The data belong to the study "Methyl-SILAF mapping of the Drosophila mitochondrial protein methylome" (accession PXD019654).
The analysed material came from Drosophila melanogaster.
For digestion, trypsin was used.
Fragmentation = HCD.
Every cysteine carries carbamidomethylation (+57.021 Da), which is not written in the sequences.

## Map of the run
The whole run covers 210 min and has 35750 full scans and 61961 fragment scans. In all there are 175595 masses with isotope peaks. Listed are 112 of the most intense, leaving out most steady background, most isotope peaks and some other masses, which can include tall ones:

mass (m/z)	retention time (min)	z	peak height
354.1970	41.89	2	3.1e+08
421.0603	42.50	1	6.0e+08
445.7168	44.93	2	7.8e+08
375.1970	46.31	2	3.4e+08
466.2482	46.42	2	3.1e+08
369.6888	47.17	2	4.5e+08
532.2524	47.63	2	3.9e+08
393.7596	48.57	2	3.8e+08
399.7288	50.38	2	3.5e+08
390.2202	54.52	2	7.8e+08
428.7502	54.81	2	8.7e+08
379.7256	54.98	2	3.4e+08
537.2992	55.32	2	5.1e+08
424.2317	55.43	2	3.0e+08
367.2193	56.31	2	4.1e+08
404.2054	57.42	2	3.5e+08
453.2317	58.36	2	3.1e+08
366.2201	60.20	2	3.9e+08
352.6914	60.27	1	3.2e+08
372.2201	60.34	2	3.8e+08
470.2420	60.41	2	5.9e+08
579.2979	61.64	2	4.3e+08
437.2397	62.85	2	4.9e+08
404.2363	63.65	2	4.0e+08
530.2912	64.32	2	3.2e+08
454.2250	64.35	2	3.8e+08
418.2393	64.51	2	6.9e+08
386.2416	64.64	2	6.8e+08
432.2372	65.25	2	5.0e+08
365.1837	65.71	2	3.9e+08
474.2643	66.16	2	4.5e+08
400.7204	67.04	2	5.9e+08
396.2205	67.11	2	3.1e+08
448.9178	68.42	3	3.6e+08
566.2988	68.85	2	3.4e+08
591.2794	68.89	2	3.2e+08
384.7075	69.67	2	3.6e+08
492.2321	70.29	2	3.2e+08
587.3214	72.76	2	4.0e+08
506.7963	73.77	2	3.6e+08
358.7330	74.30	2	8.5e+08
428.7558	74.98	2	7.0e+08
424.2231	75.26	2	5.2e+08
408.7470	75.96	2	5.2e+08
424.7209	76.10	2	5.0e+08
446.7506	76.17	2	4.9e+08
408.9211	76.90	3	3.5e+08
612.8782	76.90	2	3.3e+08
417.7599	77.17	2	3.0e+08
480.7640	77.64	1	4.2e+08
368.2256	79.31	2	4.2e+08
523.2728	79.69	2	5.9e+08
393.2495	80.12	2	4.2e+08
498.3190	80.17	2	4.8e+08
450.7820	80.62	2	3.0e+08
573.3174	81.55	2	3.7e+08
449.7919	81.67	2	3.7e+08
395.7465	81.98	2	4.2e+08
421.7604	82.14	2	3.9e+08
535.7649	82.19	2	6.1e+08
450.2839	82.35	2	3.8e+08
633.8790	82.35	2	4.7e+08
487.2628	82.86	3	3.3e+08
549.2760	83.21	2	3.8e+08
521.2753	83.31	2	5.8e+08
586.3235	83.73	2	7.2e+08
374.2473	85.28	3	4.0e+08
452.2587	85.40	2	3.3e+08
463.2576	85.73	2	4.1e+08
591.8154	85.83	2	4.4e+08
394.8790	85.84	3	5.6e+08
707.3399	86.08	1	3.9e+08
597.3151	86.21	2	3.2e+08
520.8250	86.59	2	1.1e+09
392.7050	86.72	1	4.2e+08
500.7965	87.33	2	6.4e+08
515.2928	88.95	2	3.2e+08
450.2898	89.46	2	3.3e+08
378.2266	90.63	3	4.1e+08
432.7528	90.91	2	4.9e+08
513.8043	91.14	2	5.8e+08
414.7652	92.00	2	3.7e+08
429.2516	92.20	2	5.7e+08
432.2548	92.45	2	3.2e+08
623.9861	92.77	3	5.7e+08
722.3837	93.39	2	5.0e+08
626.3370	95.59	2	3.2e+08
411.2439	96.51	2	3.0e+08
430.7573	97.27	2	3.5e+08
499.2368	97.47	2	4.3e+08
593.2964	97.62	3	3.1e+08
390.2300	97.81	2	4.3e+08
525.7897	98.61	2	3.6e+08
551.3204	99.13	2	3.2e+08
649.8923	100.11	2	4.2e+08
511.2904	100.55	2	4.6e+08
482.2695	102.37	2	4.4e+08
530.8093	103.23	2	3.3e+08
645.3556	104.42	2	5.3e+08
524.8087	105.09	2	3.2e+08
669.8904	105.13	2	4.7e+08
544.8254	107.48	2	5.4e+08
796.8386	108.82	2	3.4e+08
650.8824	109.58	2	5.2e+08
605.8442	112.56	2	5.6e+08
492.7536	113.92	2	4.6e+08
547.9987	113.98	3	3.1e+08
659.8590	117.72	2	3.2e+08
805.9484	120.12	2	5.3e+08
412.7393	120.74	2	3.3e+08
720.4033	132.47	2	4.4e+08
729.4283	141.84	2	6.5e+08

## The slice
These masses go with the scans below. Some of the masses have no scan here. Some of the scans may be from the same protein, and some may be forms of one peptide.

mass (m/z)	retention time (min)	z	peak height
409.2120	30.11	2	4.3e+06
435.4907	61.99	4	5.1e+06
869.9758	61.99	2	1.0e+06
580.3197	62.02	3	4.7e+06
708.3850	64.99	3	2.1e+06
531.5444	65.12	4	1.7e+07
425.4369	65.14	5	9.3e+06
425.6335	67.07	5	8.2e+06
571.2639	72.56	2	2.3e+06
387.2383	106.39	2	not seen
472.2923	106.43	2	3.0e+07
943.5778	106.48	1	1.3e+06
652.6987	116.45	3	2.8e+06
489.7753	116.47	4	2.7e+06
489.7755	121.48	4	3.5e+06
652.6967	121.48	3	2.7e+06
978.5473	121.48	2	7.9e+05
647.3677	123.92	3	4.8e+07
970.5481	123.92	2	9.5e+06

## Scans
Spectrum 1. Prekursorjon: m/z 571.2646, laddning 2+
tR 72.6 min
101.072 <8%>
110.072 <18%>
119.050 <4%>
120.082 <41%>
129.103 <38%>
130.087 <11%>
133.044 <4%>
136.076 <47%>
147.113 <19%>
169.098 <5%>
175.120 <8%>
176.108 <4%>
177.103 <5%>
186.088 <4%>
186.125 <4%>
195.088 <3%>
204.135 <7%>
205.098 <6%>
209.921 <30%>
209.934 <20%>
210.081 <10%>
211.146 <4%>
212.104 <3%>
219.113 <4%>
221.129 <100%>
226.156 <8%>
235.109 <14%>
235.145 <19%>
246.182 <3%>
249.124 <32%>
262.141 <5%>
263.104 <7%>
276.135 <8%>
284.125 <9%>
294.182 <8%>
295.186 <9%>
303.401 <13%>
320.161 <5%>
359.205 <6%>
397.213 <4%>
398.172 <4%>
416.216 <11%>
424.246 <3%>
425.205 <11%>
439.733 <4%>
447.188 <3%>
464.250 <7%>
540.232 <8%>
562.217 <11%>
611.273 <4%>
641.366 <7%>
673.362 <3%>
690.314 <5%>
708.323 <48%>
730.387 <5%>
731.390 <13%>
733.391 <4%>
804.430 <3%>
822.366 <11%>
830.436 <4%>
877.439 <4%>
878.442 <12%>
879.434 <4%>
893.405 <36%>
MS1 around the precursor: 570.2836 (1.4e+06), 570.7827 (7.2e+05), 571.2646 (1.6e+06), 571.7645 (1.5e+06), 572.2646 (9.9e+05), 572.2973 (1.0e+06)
Annotation: imm. F at 120.08, y1-H2O at 129.10, y1-NH3 at 130.09, imm. Y at 136.08, y1 at 147.11, PA internal at 169.10, AN internal at 186.09, NP internal at 212.10, FA internal at 219.11, a2 at 221.13, b2 at 249.12, y2 at 262.14, PAD internal at 284.13, b3 at 320.16, NPAD internal at 398.17, y3 at 425.21, PADY internal at 447.19, y4 at 540.23, PADYD internal at 562.22, y5 at 611.27, y6-H2O at 690.31, y6 at 708.32, y7 at 822.37, y8 at 893.41
What it could be:
#1 TFANPADYDK | near certain, 99%
Protein: Aconitate hydratase, mitochondrial (mAcon1, Q9VIE8)

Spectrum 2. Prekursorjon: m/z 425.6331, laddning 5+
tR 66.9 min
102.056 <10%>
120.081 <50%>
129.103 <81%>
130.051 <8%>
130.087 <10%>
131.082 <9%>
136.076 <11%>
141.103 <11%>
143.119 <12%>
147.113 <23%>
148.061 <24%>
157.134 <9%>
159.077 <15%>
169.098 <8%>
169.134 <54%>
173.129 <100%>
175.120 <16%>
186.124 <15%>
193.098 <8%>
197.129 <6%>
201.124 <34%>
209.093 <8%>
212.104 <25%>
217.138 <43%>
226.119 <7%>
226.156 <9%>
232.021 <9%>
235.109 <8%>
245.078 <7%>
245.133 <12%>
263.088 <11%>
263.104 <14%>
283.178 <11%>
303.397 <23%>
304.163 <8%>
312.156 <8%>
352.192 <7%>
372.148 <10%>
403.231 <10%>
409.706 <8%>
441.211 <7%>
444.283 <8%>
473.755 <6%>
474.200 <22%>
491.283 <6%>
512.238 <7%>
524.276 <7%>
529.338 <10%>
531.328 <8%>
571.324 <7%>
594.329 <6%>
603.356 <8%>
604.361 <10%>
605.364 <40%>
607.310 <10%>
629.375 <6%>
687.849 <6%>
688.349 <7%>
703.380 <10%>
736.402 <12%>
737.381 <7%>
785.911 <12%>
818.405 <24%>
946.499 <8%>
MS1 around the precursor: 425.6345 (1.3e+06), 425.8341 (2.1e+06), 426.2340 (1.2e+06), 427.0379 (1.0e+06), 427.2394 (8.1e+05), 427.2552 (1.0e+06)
Annotation: imm. E at 102.06, a2 at 173.13, y1 at 175.12, b2 at 201.12, APG internal at 226.12, PGK internal at 283.18, y2 at 304.16, PVD internal at 312.16, y6^2 at 352.19, y3 at 403.23, y7^2 at 409.71, y8^2 at 473.76, PVDAE internal at 512.24, y14^3 at 524.28, y4 at 531.33, PGKPVD internal at 594.33, y12^2 at 687.85, y12^2 13C at 688.35, y6 at 703.38, y13^2 at 737.38, y14^2 at 785.91, y7 at 818.41, y8 at 946.50
What it could be:
#1 SLAPGKPVDAEIKN[+0.9840]GDKVER | near certain, 99%
Protein: Aconitate hydratase, mitochondrial (mAcon1, Q9VIE8)

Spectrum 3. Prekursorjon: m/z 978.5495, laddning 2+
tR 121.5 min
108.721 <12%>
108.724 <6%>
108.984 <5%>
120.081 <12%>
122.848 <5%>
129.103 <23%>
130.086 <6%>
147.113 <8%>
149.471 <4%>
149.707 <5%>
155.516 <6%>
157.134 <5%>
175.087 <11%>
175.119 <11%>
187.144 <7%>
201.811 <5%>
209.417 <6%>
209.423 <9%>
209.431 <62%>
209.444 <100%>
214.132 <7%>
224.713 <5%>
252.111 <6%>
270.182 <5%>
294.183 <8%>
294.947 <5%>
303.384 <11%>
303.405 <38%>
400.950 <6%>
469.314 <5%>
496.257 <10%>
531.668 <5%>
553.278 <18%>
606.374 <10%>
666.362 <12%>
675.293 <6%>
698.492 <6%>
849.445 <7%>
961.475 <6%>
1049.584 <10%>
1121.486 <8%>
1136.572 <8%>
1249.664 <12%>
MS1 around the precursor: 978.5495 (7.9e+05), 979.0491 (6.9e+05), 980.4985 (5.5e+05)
Annotation: imm. F at 120.08, y1-H2O at 129.10, y1-NH3 at 130.09, y1 at 147.11, y2 at 294.18, b4 at 469.31, y3 at 496.26, y4 at 553.28, b5 at 606.37, y5 at 666.36, y14-NH3^2 at 849.45, b9 at 1049.58, y9 at 1136.57, y10 at 1249.66
What it could be:
#1 IKLNHTLNDLQIGW[+15.9949]FK | very likely, 90%
Protein: Aconitate hydratase, mitochondrial (mAcon1, Q9VIE8)

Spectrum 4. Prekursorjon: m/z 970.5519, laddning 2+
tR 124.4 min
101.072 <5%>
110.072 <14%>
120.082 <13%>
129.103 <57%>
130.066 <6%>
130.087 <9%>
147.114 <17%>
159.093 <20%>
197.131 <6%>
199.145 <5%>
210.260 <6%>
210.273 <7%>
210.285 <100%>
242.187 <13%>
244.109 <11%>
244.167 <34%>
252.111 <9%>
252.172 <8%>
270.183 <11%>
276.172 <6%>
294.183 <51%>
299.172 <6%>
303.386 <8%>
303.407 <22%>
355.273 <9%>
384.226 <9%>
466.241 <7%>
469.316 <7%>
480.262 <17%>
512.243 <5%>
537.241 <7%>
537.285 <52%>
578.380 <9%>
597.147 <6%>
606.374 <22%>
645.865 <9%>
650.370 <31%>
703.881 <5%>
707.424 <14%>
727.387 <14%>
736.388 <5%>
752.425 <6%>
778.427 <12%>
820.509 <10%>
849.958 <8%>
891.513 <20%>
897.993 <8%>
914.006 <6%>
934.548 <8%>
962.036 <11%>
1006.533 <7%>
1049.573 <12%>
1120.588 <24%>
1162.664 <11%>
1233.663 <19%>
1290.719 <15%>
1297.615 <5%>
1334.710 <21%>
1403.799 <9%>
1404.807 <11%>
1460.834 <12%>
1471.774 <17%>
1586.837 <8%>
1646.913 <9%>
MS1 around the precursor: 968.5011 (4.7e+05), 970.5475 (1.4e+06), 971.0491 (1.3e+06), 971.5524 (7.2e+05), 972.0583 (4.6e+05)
Against scan 3, the neutral mass is about 16.00 Da lighter. Shared peaks include that scan's b4, b5, b9, y1 and y2. Moved by the same mass: that scan's y3 to 480.26, y4 to 537.29, y5 to 650.37, y9 to 1120.59, y10 to 1233.66.
Annotation: imm. Q at 101.07, imm. H at 110.07, imm. F at 120.08, y1-H2O at 129.10, y1-NH3 at 130.09, y1 at 147.11, imm. W at 159.09, b2 at 242.19, GW internal at 244.11, NH internal at 252.11, y2-H2O at 276.17, y2 at 294.18, QIG internal at 299.17, b3 at 355.27, LNHT internal at 466.24, b4 at 469.32, y3 at 480.26, y4 at 537.29, a5 at 578.38, b5 at 606.37, b11^2 at 645.87, y5 at 650.37, b6 at 707.42, y12-H2O^2 at 727.39, y12^2 at 736.39, y6 at 778.43, b7 at 820.51, y14^2 at 849.96, y7 at 891.51, y15^2 at 914.01, b8 at 934.55, prec-NH3^2 at 962.04, y8 at 1006.53, b9 at 1049.57, y9 at 1120.59, b10 at 1162.66, y10 at 1233.66, b11 at 1290.72, y11 at 1334.71, b12 at 1403.80, b12 13C at 1404.81, b13 at 1460.83, y12 at 1471.77, b14 at 1646.91
What it could be:
#1 IKLNHTLNDLQIGWFK | very likely, 90%
Protein: Aconitate hydratase, mitochondrial (mAcon1, Q9VIE8)

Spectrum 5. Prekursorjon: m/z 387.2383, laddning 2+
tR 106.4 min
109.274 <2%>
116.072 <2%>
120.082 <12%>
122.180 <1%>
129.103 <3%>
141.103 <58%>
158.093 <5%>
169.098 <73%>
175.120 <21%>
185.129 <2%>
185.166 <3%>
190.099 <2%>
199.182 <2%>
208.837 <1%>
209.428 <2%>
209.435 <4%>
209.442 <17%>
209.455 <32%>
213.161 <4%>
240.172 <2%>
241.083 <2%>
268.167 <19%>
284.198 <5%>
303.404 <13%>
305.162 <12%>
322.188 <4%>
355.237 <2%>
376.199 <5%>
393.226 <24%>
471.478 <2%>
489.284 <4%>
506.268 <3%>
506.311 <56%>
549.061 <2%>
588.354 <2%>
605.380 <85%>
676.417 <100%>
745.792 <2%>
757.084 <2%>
Annotation: imm. F at 120.08, a2 at 141.10, y1-NH3 at 158.09, b2 at 169.10, y1 at 175.12, LA internal at 185.13, VL-CO internal at 185.17, VL internal at 213.16, a3 at 240.17, b3 at 268.17, AVL internal at 284.20, y2-NH3 at 305.16, y2 at 322.19, AVLA internal at 355.24, y3-NH3 at 376.20, y3 at 393.23, y4-NH3 at 489.28, y4 at 506.31, y5-NH3 at 588.35, y5 at 605.38, y6 at 676.42
What it could be:
#1 PAVLAFR | near certain, 99%
Protein: EG:132E8.3 protein (Dmel\CG3719, O76877)

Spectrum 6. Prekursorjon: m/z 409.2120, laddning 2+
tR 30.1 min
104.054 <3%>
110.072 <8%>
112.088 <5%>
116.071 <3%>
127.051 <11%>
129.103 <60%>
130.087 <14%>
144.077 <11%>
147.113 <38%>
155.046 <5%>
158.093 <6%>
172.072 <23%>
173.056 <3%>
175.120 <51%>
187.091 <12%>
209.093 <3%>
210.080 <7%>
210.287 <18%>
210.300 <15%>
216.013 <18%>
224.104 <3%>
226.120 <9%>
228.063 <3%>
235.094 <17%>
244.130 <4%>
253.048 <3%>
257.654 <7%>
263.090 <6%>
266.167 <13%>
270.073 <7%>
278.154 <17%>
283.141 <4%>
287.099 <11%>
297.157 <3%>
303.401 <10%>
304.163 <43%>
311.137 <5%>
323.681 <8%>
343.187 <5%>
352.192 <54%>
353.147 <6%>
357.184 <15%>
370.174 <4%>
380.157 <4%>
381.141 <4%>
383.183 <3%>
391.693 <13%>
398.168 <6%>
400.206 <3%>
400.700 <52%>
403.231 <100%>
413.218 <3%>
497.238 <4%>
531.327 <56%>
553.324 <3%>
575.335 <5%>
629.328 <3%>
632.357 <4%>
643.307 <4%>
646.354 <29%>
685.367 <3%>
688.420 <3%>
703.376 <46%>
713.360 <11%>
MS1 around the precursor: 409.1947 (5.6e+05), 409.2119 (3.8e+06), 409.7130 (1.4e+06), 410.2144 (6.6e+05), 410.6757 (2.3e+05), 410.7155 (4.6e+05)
Compared with scan 2, the neutral mass is about 1306.72 Da lighter. The peaks in common include that scan's y1, y2, y3, y4, y6 and y6^2.
Annotation: imm. R-NH3 at 112.09, a2 at 144.08, b2-NH3 at 155.05, y1-NH3 at 158.09, b2 at 172.07, GD internal at 173.06, y1 at 175.12, DK internal at 244.13, y4-NH3^2 at 257.65, y4^2 at 266.17, b3-NH3 at 270.07, b3 at 287.10, y2 at 304.16, y5^2 at 323.68, y6-H2O^2 at 343.19, y6^2 at 352.19, b4-NH3 at 398.17, prec-H2O^2 at 400.21, prec-NH3^2 at 400.70, y3 at 403.23, b5-NH3 at 497.24, y4 at 531.33, y5-NH3 at 629.33, b6 at 643.31, y5 at 646.35, y6-H2O at 685.37, y6 at 703.38
What it could be:
#1 NGDKVER | near certain, 99%
Protein: Aconitate hydratase, mitochondrial (mAcon1, Q9VIE8)

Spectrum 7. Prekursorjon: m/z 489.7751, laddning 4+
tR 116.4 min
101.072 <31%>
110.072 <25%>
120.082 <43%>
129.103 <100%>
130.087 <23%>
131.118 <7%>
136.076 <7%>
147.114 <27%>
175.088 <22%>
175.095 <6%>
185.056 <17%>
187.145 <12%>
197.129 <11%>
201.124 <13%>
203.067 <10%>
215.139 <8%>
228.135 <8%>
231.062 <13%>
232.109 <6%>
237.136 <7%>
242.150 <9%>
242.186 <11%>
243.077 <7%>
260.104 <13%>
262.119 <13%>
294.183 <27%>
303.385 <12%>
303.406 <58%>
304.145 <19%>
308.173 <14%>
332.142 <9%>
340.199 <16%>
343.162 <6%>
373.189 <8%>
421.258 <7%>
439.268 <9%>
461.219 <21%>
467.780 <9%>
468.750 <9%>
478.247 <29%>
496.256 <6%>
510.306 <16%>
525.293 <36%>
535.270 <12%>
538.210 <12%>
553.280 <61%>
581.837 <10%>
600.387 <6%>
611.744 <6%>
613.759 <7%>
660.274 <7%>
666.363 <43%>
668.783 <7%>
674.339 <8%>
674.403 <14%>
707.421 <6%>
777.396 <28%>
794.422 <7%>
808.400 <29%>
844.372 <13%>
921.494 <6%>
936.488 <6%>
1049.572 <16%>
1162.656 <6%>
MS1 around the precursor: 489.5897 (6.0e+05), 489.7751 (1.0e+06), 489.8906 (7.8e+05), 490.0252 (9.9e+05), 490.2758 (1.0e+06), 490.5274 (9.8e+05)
Same neutral mass as scan 3, in a different charge state, but 5 min earlier. The peaks in common include scan 3's b9, y1, y2, y3, y4 and y5.
Annotation: imm. Q at 101.07, imm. H at 110.07, imm. F at 120.08, y1-H2O at 129.10, y1-NH3 at 130.09, y1 at 147.11, b2 at 242.19, y2 at 294.18, LND internal at 343.16, IGW[+15.9949] internal at 373.19, b8^2 at 467.78, y3-H2O at 478.25, y3 at 496.26, b9^2 at 525.29, y4-H2O at 535.27, y4 at 553.28, b10^2 at 581.84, y5 at 666.36, b6 at 707.42, y6-NH3 at 777.40, y6 at 794.42, b9 at 1049.57, b10 at 1162.66
What it could be:
#1 IKLNHTLNDLQIGW[+15.9949]FK | very likely, 90%
Protein: Aconitate hydratase, mitochondrial (mAcon1, Q9VIE8)

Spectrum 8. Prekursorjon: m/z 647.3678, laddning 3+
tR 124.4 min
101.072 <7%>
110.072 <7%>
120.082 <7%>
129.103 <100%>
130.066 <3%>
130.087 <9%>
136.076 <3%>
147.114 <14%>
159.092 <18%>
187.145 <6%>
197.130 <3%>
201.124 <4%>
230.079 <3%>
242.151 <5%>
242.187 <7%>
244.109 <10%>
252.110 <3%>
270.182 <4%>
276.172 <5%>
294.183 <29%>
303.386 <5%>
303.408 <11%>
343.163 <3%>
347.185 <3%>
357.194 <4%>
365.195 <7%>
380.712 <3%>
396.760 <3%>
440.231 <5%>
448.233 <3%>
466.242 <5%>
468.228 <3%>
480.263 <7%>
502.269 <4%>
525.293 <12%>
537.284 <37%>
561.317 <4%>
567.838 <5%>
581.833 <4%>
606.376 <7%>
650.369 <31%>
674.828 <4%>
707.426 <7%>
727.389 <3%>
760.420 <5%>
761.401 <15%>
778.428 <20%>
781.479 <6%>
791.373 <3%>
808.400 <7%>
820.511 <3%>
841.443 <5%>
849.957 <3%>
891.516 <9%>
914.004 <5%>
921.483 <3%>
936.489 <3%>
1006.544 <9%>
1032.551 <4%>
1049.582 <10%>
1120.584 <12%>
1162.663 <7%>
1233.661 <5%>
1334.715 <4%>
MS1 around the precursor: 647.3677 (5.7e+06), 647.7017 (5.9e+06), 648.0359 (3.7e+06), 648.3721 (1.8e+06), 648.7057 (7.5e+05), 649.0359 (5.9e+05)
Same neutral mass as scan 4, at another charge and at about the same time. The peaks in common include scan 4's y6, y7, y8, y9, y10, y11, y14^2 and y15^2.
Annotation: imm. Q at 101.07, imm. H at 110.07, imm. F at 120.08, y1-H2O at 129.10, y1-NH3 at 130.09, y1 at 147.11, imm. W at 159.09, ND internal at 230.08, LQ internal at 242.15, b2 at 242.19, GW internal at 244.11, NH internal at 252.11, y2-H2O at 276.17, y2 at 294.18, LND internal at 343.16, IGW internal at 357.19, LNH internal at 365.20, LNHT internal at 466.24, y3 at 480.26, b9^2 at 525.29, y4 at 537.28, b10^2 at 581.83, b5 at 606.38, y5 at 650.37, b6 at 707.43, y12-H2O^2 at 727.39, y6-NH3 at 761.40, y6 at 778.43, b7 at 820.51, y14-NH3^2 at 841.44, y14^2 at 849.96, y7 at 891.52, y15^2 at 914.00, y8 at 1006.54, b9-NH3 at 1032.55, b9 at 1049.58, y9 at 1120.58, b10 at 1162.66, y10 at 1233.66, y11 at 1334.72
What it could be:
#1 IKLNHTLNDLQIGWFK | near certain, 99%
Protein: Aconitate hydratase, mitochondrial (mAcon1, Q9VIE8)

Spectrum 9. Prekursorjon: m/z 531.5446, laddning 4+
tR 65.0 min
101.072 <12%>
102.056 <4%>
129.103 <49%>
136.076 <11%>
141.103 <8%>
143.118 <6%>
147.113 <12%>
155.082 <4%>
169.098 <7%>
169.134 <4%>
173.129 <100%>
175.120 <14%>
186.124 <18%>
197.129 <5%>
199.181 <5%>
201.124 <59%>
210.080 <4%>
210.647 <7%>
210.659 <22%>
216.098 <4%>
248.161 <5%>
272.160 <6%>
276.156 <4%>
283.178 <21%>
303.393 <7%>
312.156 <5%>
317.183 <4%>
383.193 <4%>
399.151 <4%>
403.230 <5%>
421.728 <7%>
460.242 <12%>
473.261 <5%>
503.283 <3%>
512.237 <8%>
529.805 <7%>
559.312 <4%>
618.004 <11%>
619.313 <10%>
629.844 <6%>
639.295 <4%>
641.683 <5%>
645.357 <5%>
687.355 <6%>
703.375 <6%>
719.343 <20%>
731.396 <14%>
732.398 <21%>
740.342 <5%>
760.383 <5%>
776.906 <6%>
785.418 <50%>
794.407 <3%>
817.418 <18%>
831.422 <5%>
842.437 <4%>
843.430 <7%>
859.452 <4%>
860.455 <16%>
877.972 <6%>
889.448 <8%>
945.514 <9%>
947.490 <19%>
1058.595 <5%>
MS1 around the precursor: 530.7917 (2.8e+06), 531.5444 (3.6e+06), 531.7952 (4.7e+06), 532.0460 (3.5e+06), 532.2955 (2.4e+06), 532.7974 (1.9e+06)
Compared with scan 2, the neutral mass is about 0.98 Da lighter. The peaks in common include that scan's b2, y1, y3 and y6. Shifted by that mass, divided by the ion's charge: scan 2's y7 to 817.42, y8 to 945.51, y8^2 to 473.26, y12^2 to 687.36, y14^2 to 785.42.
Annotation: imm. E at 102.06, AP-CO internal at 141.10, PG internal at 155.08, AP internal at 169.10, PV-CO internal at 169.13, a2 at 173.13, y1 at 175.12, GK internal at 186.12, PV internal at 197.13, b2 at 201.12, b3 at 272.16, PGK internal at 283.18, PVD internal at 312.16, PVDA internal at 383.19, y3 at 403.23, y8^2 at 473.26, PVDAE internal at 512.24, y9^2 at 529.81, y17^3 at 618.00, y11^2 at 629.84, y18^3 at 641.68, b13-NH3^2 at 645.36, y12^2 at 687.36, y6 at 703.38, y14-NH3^2 at 776.91, y14^2 at 785.42, y7 at 817.42, y16^2 at 877.97, y8 at 945.51, y9 at 1058.60
What it could be:
#1 SLAPGKPVDAEIKNGDKVER | near certain, 99%
Protein: Aconitate hydratase, mitochondrial (mAcon1, Q9VIE8)

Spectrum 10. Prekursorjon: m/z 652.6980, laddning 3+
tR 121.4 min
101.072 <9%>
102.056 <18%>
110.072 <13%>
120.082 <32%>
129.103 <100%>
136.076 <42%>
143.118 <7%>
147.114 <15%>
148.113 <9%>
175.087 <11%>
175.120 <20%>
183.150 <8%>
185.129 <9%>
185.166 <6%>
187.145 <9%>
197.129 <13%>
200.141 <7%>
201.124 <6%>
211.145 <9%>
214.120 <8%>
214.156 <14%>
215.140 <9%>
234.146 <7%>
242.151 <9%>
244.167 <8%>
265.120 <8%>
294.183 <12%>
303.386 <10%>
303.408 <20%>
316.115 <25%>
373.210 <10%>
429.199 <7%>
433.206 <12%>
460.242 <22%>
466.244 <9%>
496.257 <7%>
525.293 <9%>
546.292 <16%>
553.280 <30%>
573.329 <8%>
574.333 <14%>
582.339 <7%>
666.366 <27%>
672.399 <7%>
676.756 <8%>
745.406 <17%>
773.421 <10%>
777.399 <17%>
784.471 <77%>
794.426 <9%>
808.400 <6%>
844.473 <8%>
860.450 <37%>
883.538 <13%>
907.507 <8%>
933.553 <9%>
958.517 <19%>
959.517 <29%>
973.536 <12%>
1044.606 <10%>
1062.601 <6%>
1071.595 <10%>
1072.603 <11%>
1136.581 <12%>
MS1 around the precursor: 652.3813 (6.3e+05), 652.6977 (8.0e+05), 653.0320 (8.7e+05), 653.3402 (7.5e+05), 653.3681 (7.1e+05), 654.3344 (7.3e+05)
The same neutral mass as scan 7, at another charge, but 5 min later. The peaks in common include that scan's b9^2, y1, y2, y3, y4, y5 and y6.
Annotation: imm. Q at 101.07, imm. H at 110.07, imm. F at 120.08, y1-H2O at 129.10, y1 at 147.11, y2 at 294.18, LNHT internal at 466.24, y3 at 496.26, b9^2 at 525.29, y4 at 553.28, y5 at 666.37, y6-NH3 at 777.40, y6 at 794.43, y7 at 907.51, y9 at 1136.58
What it could be:
#1 IKLNHTLNDLQIGW[+15.9949]FK | very likely, 90%
Protein: Aconitate hydratase, mitochondrial (mAcon1, Q9VIE8)

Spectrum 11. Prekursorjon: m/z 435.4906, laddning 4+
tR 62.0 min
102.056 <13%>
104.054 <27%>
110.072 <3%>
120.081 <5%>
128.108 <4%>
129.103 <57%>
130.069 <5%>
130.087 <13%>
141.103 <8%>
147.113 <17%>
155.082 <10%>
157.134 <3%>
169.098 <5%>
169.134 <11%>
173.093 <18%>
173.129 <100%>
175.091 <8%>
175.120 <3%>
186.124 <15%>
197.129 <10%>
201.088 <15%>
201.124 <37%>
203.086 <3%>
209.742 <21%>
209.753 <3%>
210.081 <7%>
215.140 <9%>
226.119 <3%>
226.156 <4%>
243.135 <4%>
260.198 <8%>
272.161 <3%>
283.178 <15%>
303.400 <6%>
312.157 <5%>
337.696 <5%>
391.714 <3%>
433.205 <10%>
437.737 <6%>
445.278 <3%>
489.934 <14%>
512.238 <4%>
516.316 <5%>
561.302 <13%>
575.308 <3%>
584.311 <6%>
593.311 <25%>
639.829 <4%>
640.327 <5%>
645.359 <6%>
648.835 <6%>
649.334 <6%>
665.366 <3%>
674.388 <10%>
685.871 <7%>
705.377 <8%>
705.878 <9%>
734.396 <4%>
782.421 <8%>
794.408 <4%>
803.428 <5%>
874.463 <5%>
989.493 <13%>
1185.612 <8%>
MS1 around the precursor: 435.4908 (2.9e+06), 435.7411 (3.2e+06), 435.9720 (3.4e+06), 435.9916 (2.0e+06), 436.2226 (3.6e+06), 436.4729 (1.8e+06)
Against scan 9, this peptide measures about 384.22 Da lighter. The peaks in common include that scan's b2 and b3. Shifted by that mass, divided by the ion's charge: scan 9's y7 to 433.21 (y4 here), y8 to 561.30 (y5 here), y9 to 674.39 (y6 here), y9^2 to 337.70 (y6^2 here), y11^2 to 437.74 (y8^2 here).
Annotation: imm. E at 102.06, y1-H2O at 129.10, y1-NH3 at 130.09, AP-CO internal at 141.10, y1 at 147.11, PG internal at 155.08, AP internal at 169.10, PV-CO internal at 169.13, AE-CO internal at 173.09, a2 at 173.13, GK internal at 186.12, PV internal at 197.13, AE internal at 201.09, b2 at 201.12, EI-CO internal at 215.14, APG internal at 226.12, KP internal at 226.16, EI internal at 243.14, b3 at 272.16, PGK internal at 283.18, PVD internal at 312.16, y6^2 at 337.70, y4 at 433.21, y8^2 at 437.74, y14^3 at 489.93, PVDAE internal at 512.24, y5 at 561.30, y11-H2O^2 at 584.31, y11^2 at 593.31, b13-NH3^2 at 645.36, y6 at 674.39, y13^2 at 685.87, y14^2 at 734.40, y7 at 803.43, y8 at 874.46, y9 at 989.49, y11 at 1185.61
What it could be:
#1 SLAPGKPVDAEIKNGDK | near certain, 99%
Protein: Aconitate hydratase, mitochondrial (mAcon1, Q9VIE8)

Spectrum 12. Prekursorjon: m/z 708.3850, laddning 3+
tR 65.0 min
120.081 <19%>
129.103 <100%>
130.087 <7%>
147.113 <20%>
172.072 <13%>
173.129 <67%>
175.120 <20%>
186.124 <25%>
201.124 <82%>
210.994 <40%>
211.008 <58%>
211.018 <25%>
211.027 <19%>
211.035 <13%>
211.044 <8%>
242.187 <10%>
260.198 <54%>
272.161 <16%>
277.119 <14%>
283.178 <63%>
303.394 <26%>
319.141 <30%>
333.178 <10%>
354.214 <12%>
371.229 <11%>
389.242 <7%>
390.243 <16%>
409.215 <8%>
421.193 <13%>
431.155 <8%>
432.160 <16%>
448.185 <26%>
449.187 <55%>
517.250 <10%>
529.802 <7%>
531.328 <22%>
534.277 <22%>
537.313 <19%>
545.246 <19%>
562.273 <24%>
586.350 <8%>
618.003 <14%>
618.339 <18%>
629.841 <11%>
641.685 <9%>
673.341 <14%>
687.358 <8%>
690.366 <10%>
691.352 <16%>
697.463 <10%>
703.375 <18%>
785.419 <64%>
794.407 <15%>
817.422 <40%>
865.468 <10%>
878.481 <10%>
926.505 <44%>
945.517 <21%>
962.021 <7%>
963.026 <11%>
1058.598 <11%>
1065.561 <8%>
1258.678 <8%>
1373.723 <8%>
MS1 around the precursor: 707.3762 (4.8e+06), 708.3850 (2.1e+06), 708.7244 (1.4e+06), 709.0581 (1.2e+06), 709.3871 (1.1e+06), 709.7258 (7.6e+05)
The same neutral mass as scan 9, at another charge and at about the same time. The peaks in common include that scan's y8, y9, y9^2, y11^2, y12^2, y14^2, y17^3 and y18^3.
Annotation: a2 at 173.13, y1 at 175.12, b2 at 201.12, b3 at 272.16, PGK internal at 283.18, APGK internal at 354.21, EIK internal at 371.23, y7^2 at 409.22, y9^2 at 529.80, y4 at 531.33, y17^3 at 618.00, y17^3 13C at 618.34, y11^2 at 629.84, y18^3 at 641.69, y12^2 at 687.36, y6 at 703.38, y14^2 at 785.42, y7 at 817.42, y17^2 at 926.51, y8 at 945.52, y18^2 at 962.02, y9 at 1058.60, b11 at 1065.56, y11 at 1258.68
What it could be:
#1 SLAPGKPVDAEIKNGDKVER | very likely, 90%
Protein: Aconitate hydratase, mitochondrial (mAcon1, Q9VIE8)

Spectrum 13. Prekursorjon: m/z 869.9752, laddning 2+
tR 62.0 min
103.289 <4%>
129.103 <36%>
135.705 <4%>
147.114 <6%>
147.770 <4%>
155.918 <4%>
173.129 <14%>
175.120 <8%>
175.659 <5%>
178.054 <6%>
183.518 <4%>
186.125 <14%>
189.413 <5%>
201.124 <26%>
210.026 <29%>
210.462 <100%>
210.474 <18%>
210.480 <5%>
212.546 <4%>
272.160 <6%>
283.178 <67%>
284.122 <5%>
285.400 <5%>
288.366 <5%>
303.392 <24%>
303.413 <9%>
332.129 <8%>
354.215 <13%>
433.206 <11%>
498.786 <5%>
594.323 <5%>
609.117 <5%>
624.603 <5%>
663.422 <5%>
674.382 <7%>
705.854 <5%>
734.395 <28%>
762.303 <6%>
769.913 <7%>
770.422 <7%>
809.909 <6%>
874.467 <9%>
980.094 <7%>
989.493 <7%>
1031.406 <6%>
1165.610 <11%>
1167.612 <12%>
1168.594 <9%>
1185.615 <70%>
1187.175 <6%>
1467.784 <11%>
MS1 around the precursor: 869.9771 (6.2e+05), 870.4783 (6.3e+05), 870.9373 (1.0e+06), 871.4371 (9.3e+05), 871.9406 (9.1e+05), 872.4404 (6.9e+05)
Same neutral mass as scan 11, in a different charge state and at about the same time. Recurring here: scan 11's b3, y1, y4, y6, y8, y9, y11 and y14^2.
Annotation: y1-H2O at 129.10, y1 at 147.11, a2 at 173.13, b2 at 201.12, b3 at 272.16, PGK internal at 283.18, APGK internal at 354.22, y4 at 433.21, PGKPVD internal at 594.32, y6 at 674.38, y14^2 at 734.40, y15^2 at 769.91, y8 at 874.47, y9 at 989.49, y11-H2O at 1167.61, y11-NH3 at 1168.59, y11 at 1185.62, y14 at 1467.78
What it could be:
#1 SLAPGKPVDAEIKNGDK | near certain, 99%
Protein: Aconitate hydratase, mitochondrial (mAcon1, Q9VIE8)

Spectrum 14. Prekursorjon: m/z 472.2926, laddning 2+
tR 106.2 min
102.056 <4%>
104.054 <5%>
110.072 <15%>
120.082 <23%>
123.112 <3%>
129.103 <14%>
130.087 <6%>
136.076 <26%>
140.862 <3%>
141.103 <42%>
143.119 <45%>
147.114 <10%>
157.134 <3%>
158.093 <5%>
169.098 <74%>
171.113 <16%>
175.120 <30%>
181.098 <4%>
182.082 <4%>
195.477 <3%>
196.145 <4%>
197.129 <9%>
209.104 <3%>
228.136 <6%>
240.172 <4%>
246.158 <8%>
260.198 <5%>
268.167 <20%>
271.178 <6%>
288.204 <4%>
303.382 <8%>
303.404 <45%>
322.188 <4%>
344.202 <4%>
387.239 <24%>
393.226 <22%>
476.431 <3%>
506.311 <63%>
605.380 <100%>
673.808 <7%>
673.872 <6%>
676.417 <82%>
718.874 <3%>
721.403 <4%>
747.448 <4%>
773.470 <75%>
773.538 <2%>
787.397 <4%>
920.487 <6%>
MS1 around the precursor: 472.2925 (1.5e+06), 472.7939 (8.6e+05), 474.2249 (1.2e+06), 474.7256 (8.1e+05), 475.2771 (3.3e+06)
Relative to scan 5, the neutral mass is about 170.11 Da heavier. Shared peaks include that scan's y1, y2, y3, y4, y5 and y6.
Annotation: imm. F at 120.08, PA-CO internal at 141.10, a2 at 143.12, y1-NH3 at 158.09, PA internal at 169.10, b2 at 171.11, y1 at 175.12, VP internal at 197.13, a3 at 240.17, b3 at 268.17, y2 at 322.19, y7^2 at 387.24, y3 at 393.23, y4 at 506.31, y5 at 605.38, y6 at 676.42, y7 at 773.47
What it could be:
#1 AVPAVLAFR | near certain, 99%
Protein: EG:132E8.3 protein (Dmel\CG3719, O76877)

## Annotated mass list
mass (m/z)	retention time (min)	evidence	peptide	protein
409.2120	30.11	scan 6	NGDKVER	mAcon1
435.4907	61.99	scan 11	SLAPGKPVDAEIKNGDK	mAcon1
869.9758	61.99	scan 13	SLAPGKPVDAEIKNGDK	mAcon1
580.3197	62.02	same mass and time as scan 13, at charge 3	SLAPGKPVDAEIKNGDK	mAcon1
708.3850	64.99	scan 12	SLAPGKPVDAEIKNGDKVER	mAcon1
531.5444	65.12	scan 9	SLAPGKPVDAEIKNGDKVER	mAcon1
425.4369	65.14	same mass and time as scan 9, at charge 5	SLAPGKPVDAEIKNGDKVER	mAcon1
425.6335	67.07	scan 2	SLAPGKPVDAEIKN[+0.9840]GDKVER	mAcon1
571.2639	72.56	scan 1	TFANPADYDK	mAcon1
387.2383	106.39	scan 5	PAVLAFR	EG:132E8.3 protein (O76877)
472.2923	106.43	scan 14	AVPAVLAFR	EG:132E8.3 protein (O76877)
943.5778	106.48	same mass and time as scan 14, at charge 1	AVPAVLAFR	EG:132E8.3 protein (O76877)
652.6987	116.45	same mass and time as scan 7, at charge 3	IKLNHTLNDLQIGW[+15.9949]FK	mAcon1
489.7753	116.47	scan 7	IKLNHTLNDLQIGW[+15.9949]FK	mAcon1
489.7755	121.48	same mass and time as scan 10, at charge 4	IKLNHTLNDLQIGW[+15.9949]FK	mAcon1
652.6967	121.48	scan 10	IKLNHTLNDLQIGW[+15.9949]FK	mAcon1
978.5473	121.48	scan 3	IKLNHTLNDLQIGW[+15.9949]FK	mAcon1
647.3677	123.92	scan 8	IKLNHTLNDLQIGWFK	mAcon1
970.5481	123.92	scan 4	IKLNHTLNDLQIGWFK	mAcon1

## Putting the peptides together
- Scans 1, 2, 3, 4, 6, 7, 8, 9, 10, 11, 12 and 13: 5 peptides of Aconitate hydratase, mitochondrial (mAcon1, Q9VIE8). These scans cover residues 716-725 and 739-774 of its 787 residues.
- Scans 5 and 14: 2 peptides of EG:132E8.3 protein (Dmel\CG3719, O76877). These scans cover residues 120-128 of its 160 residues.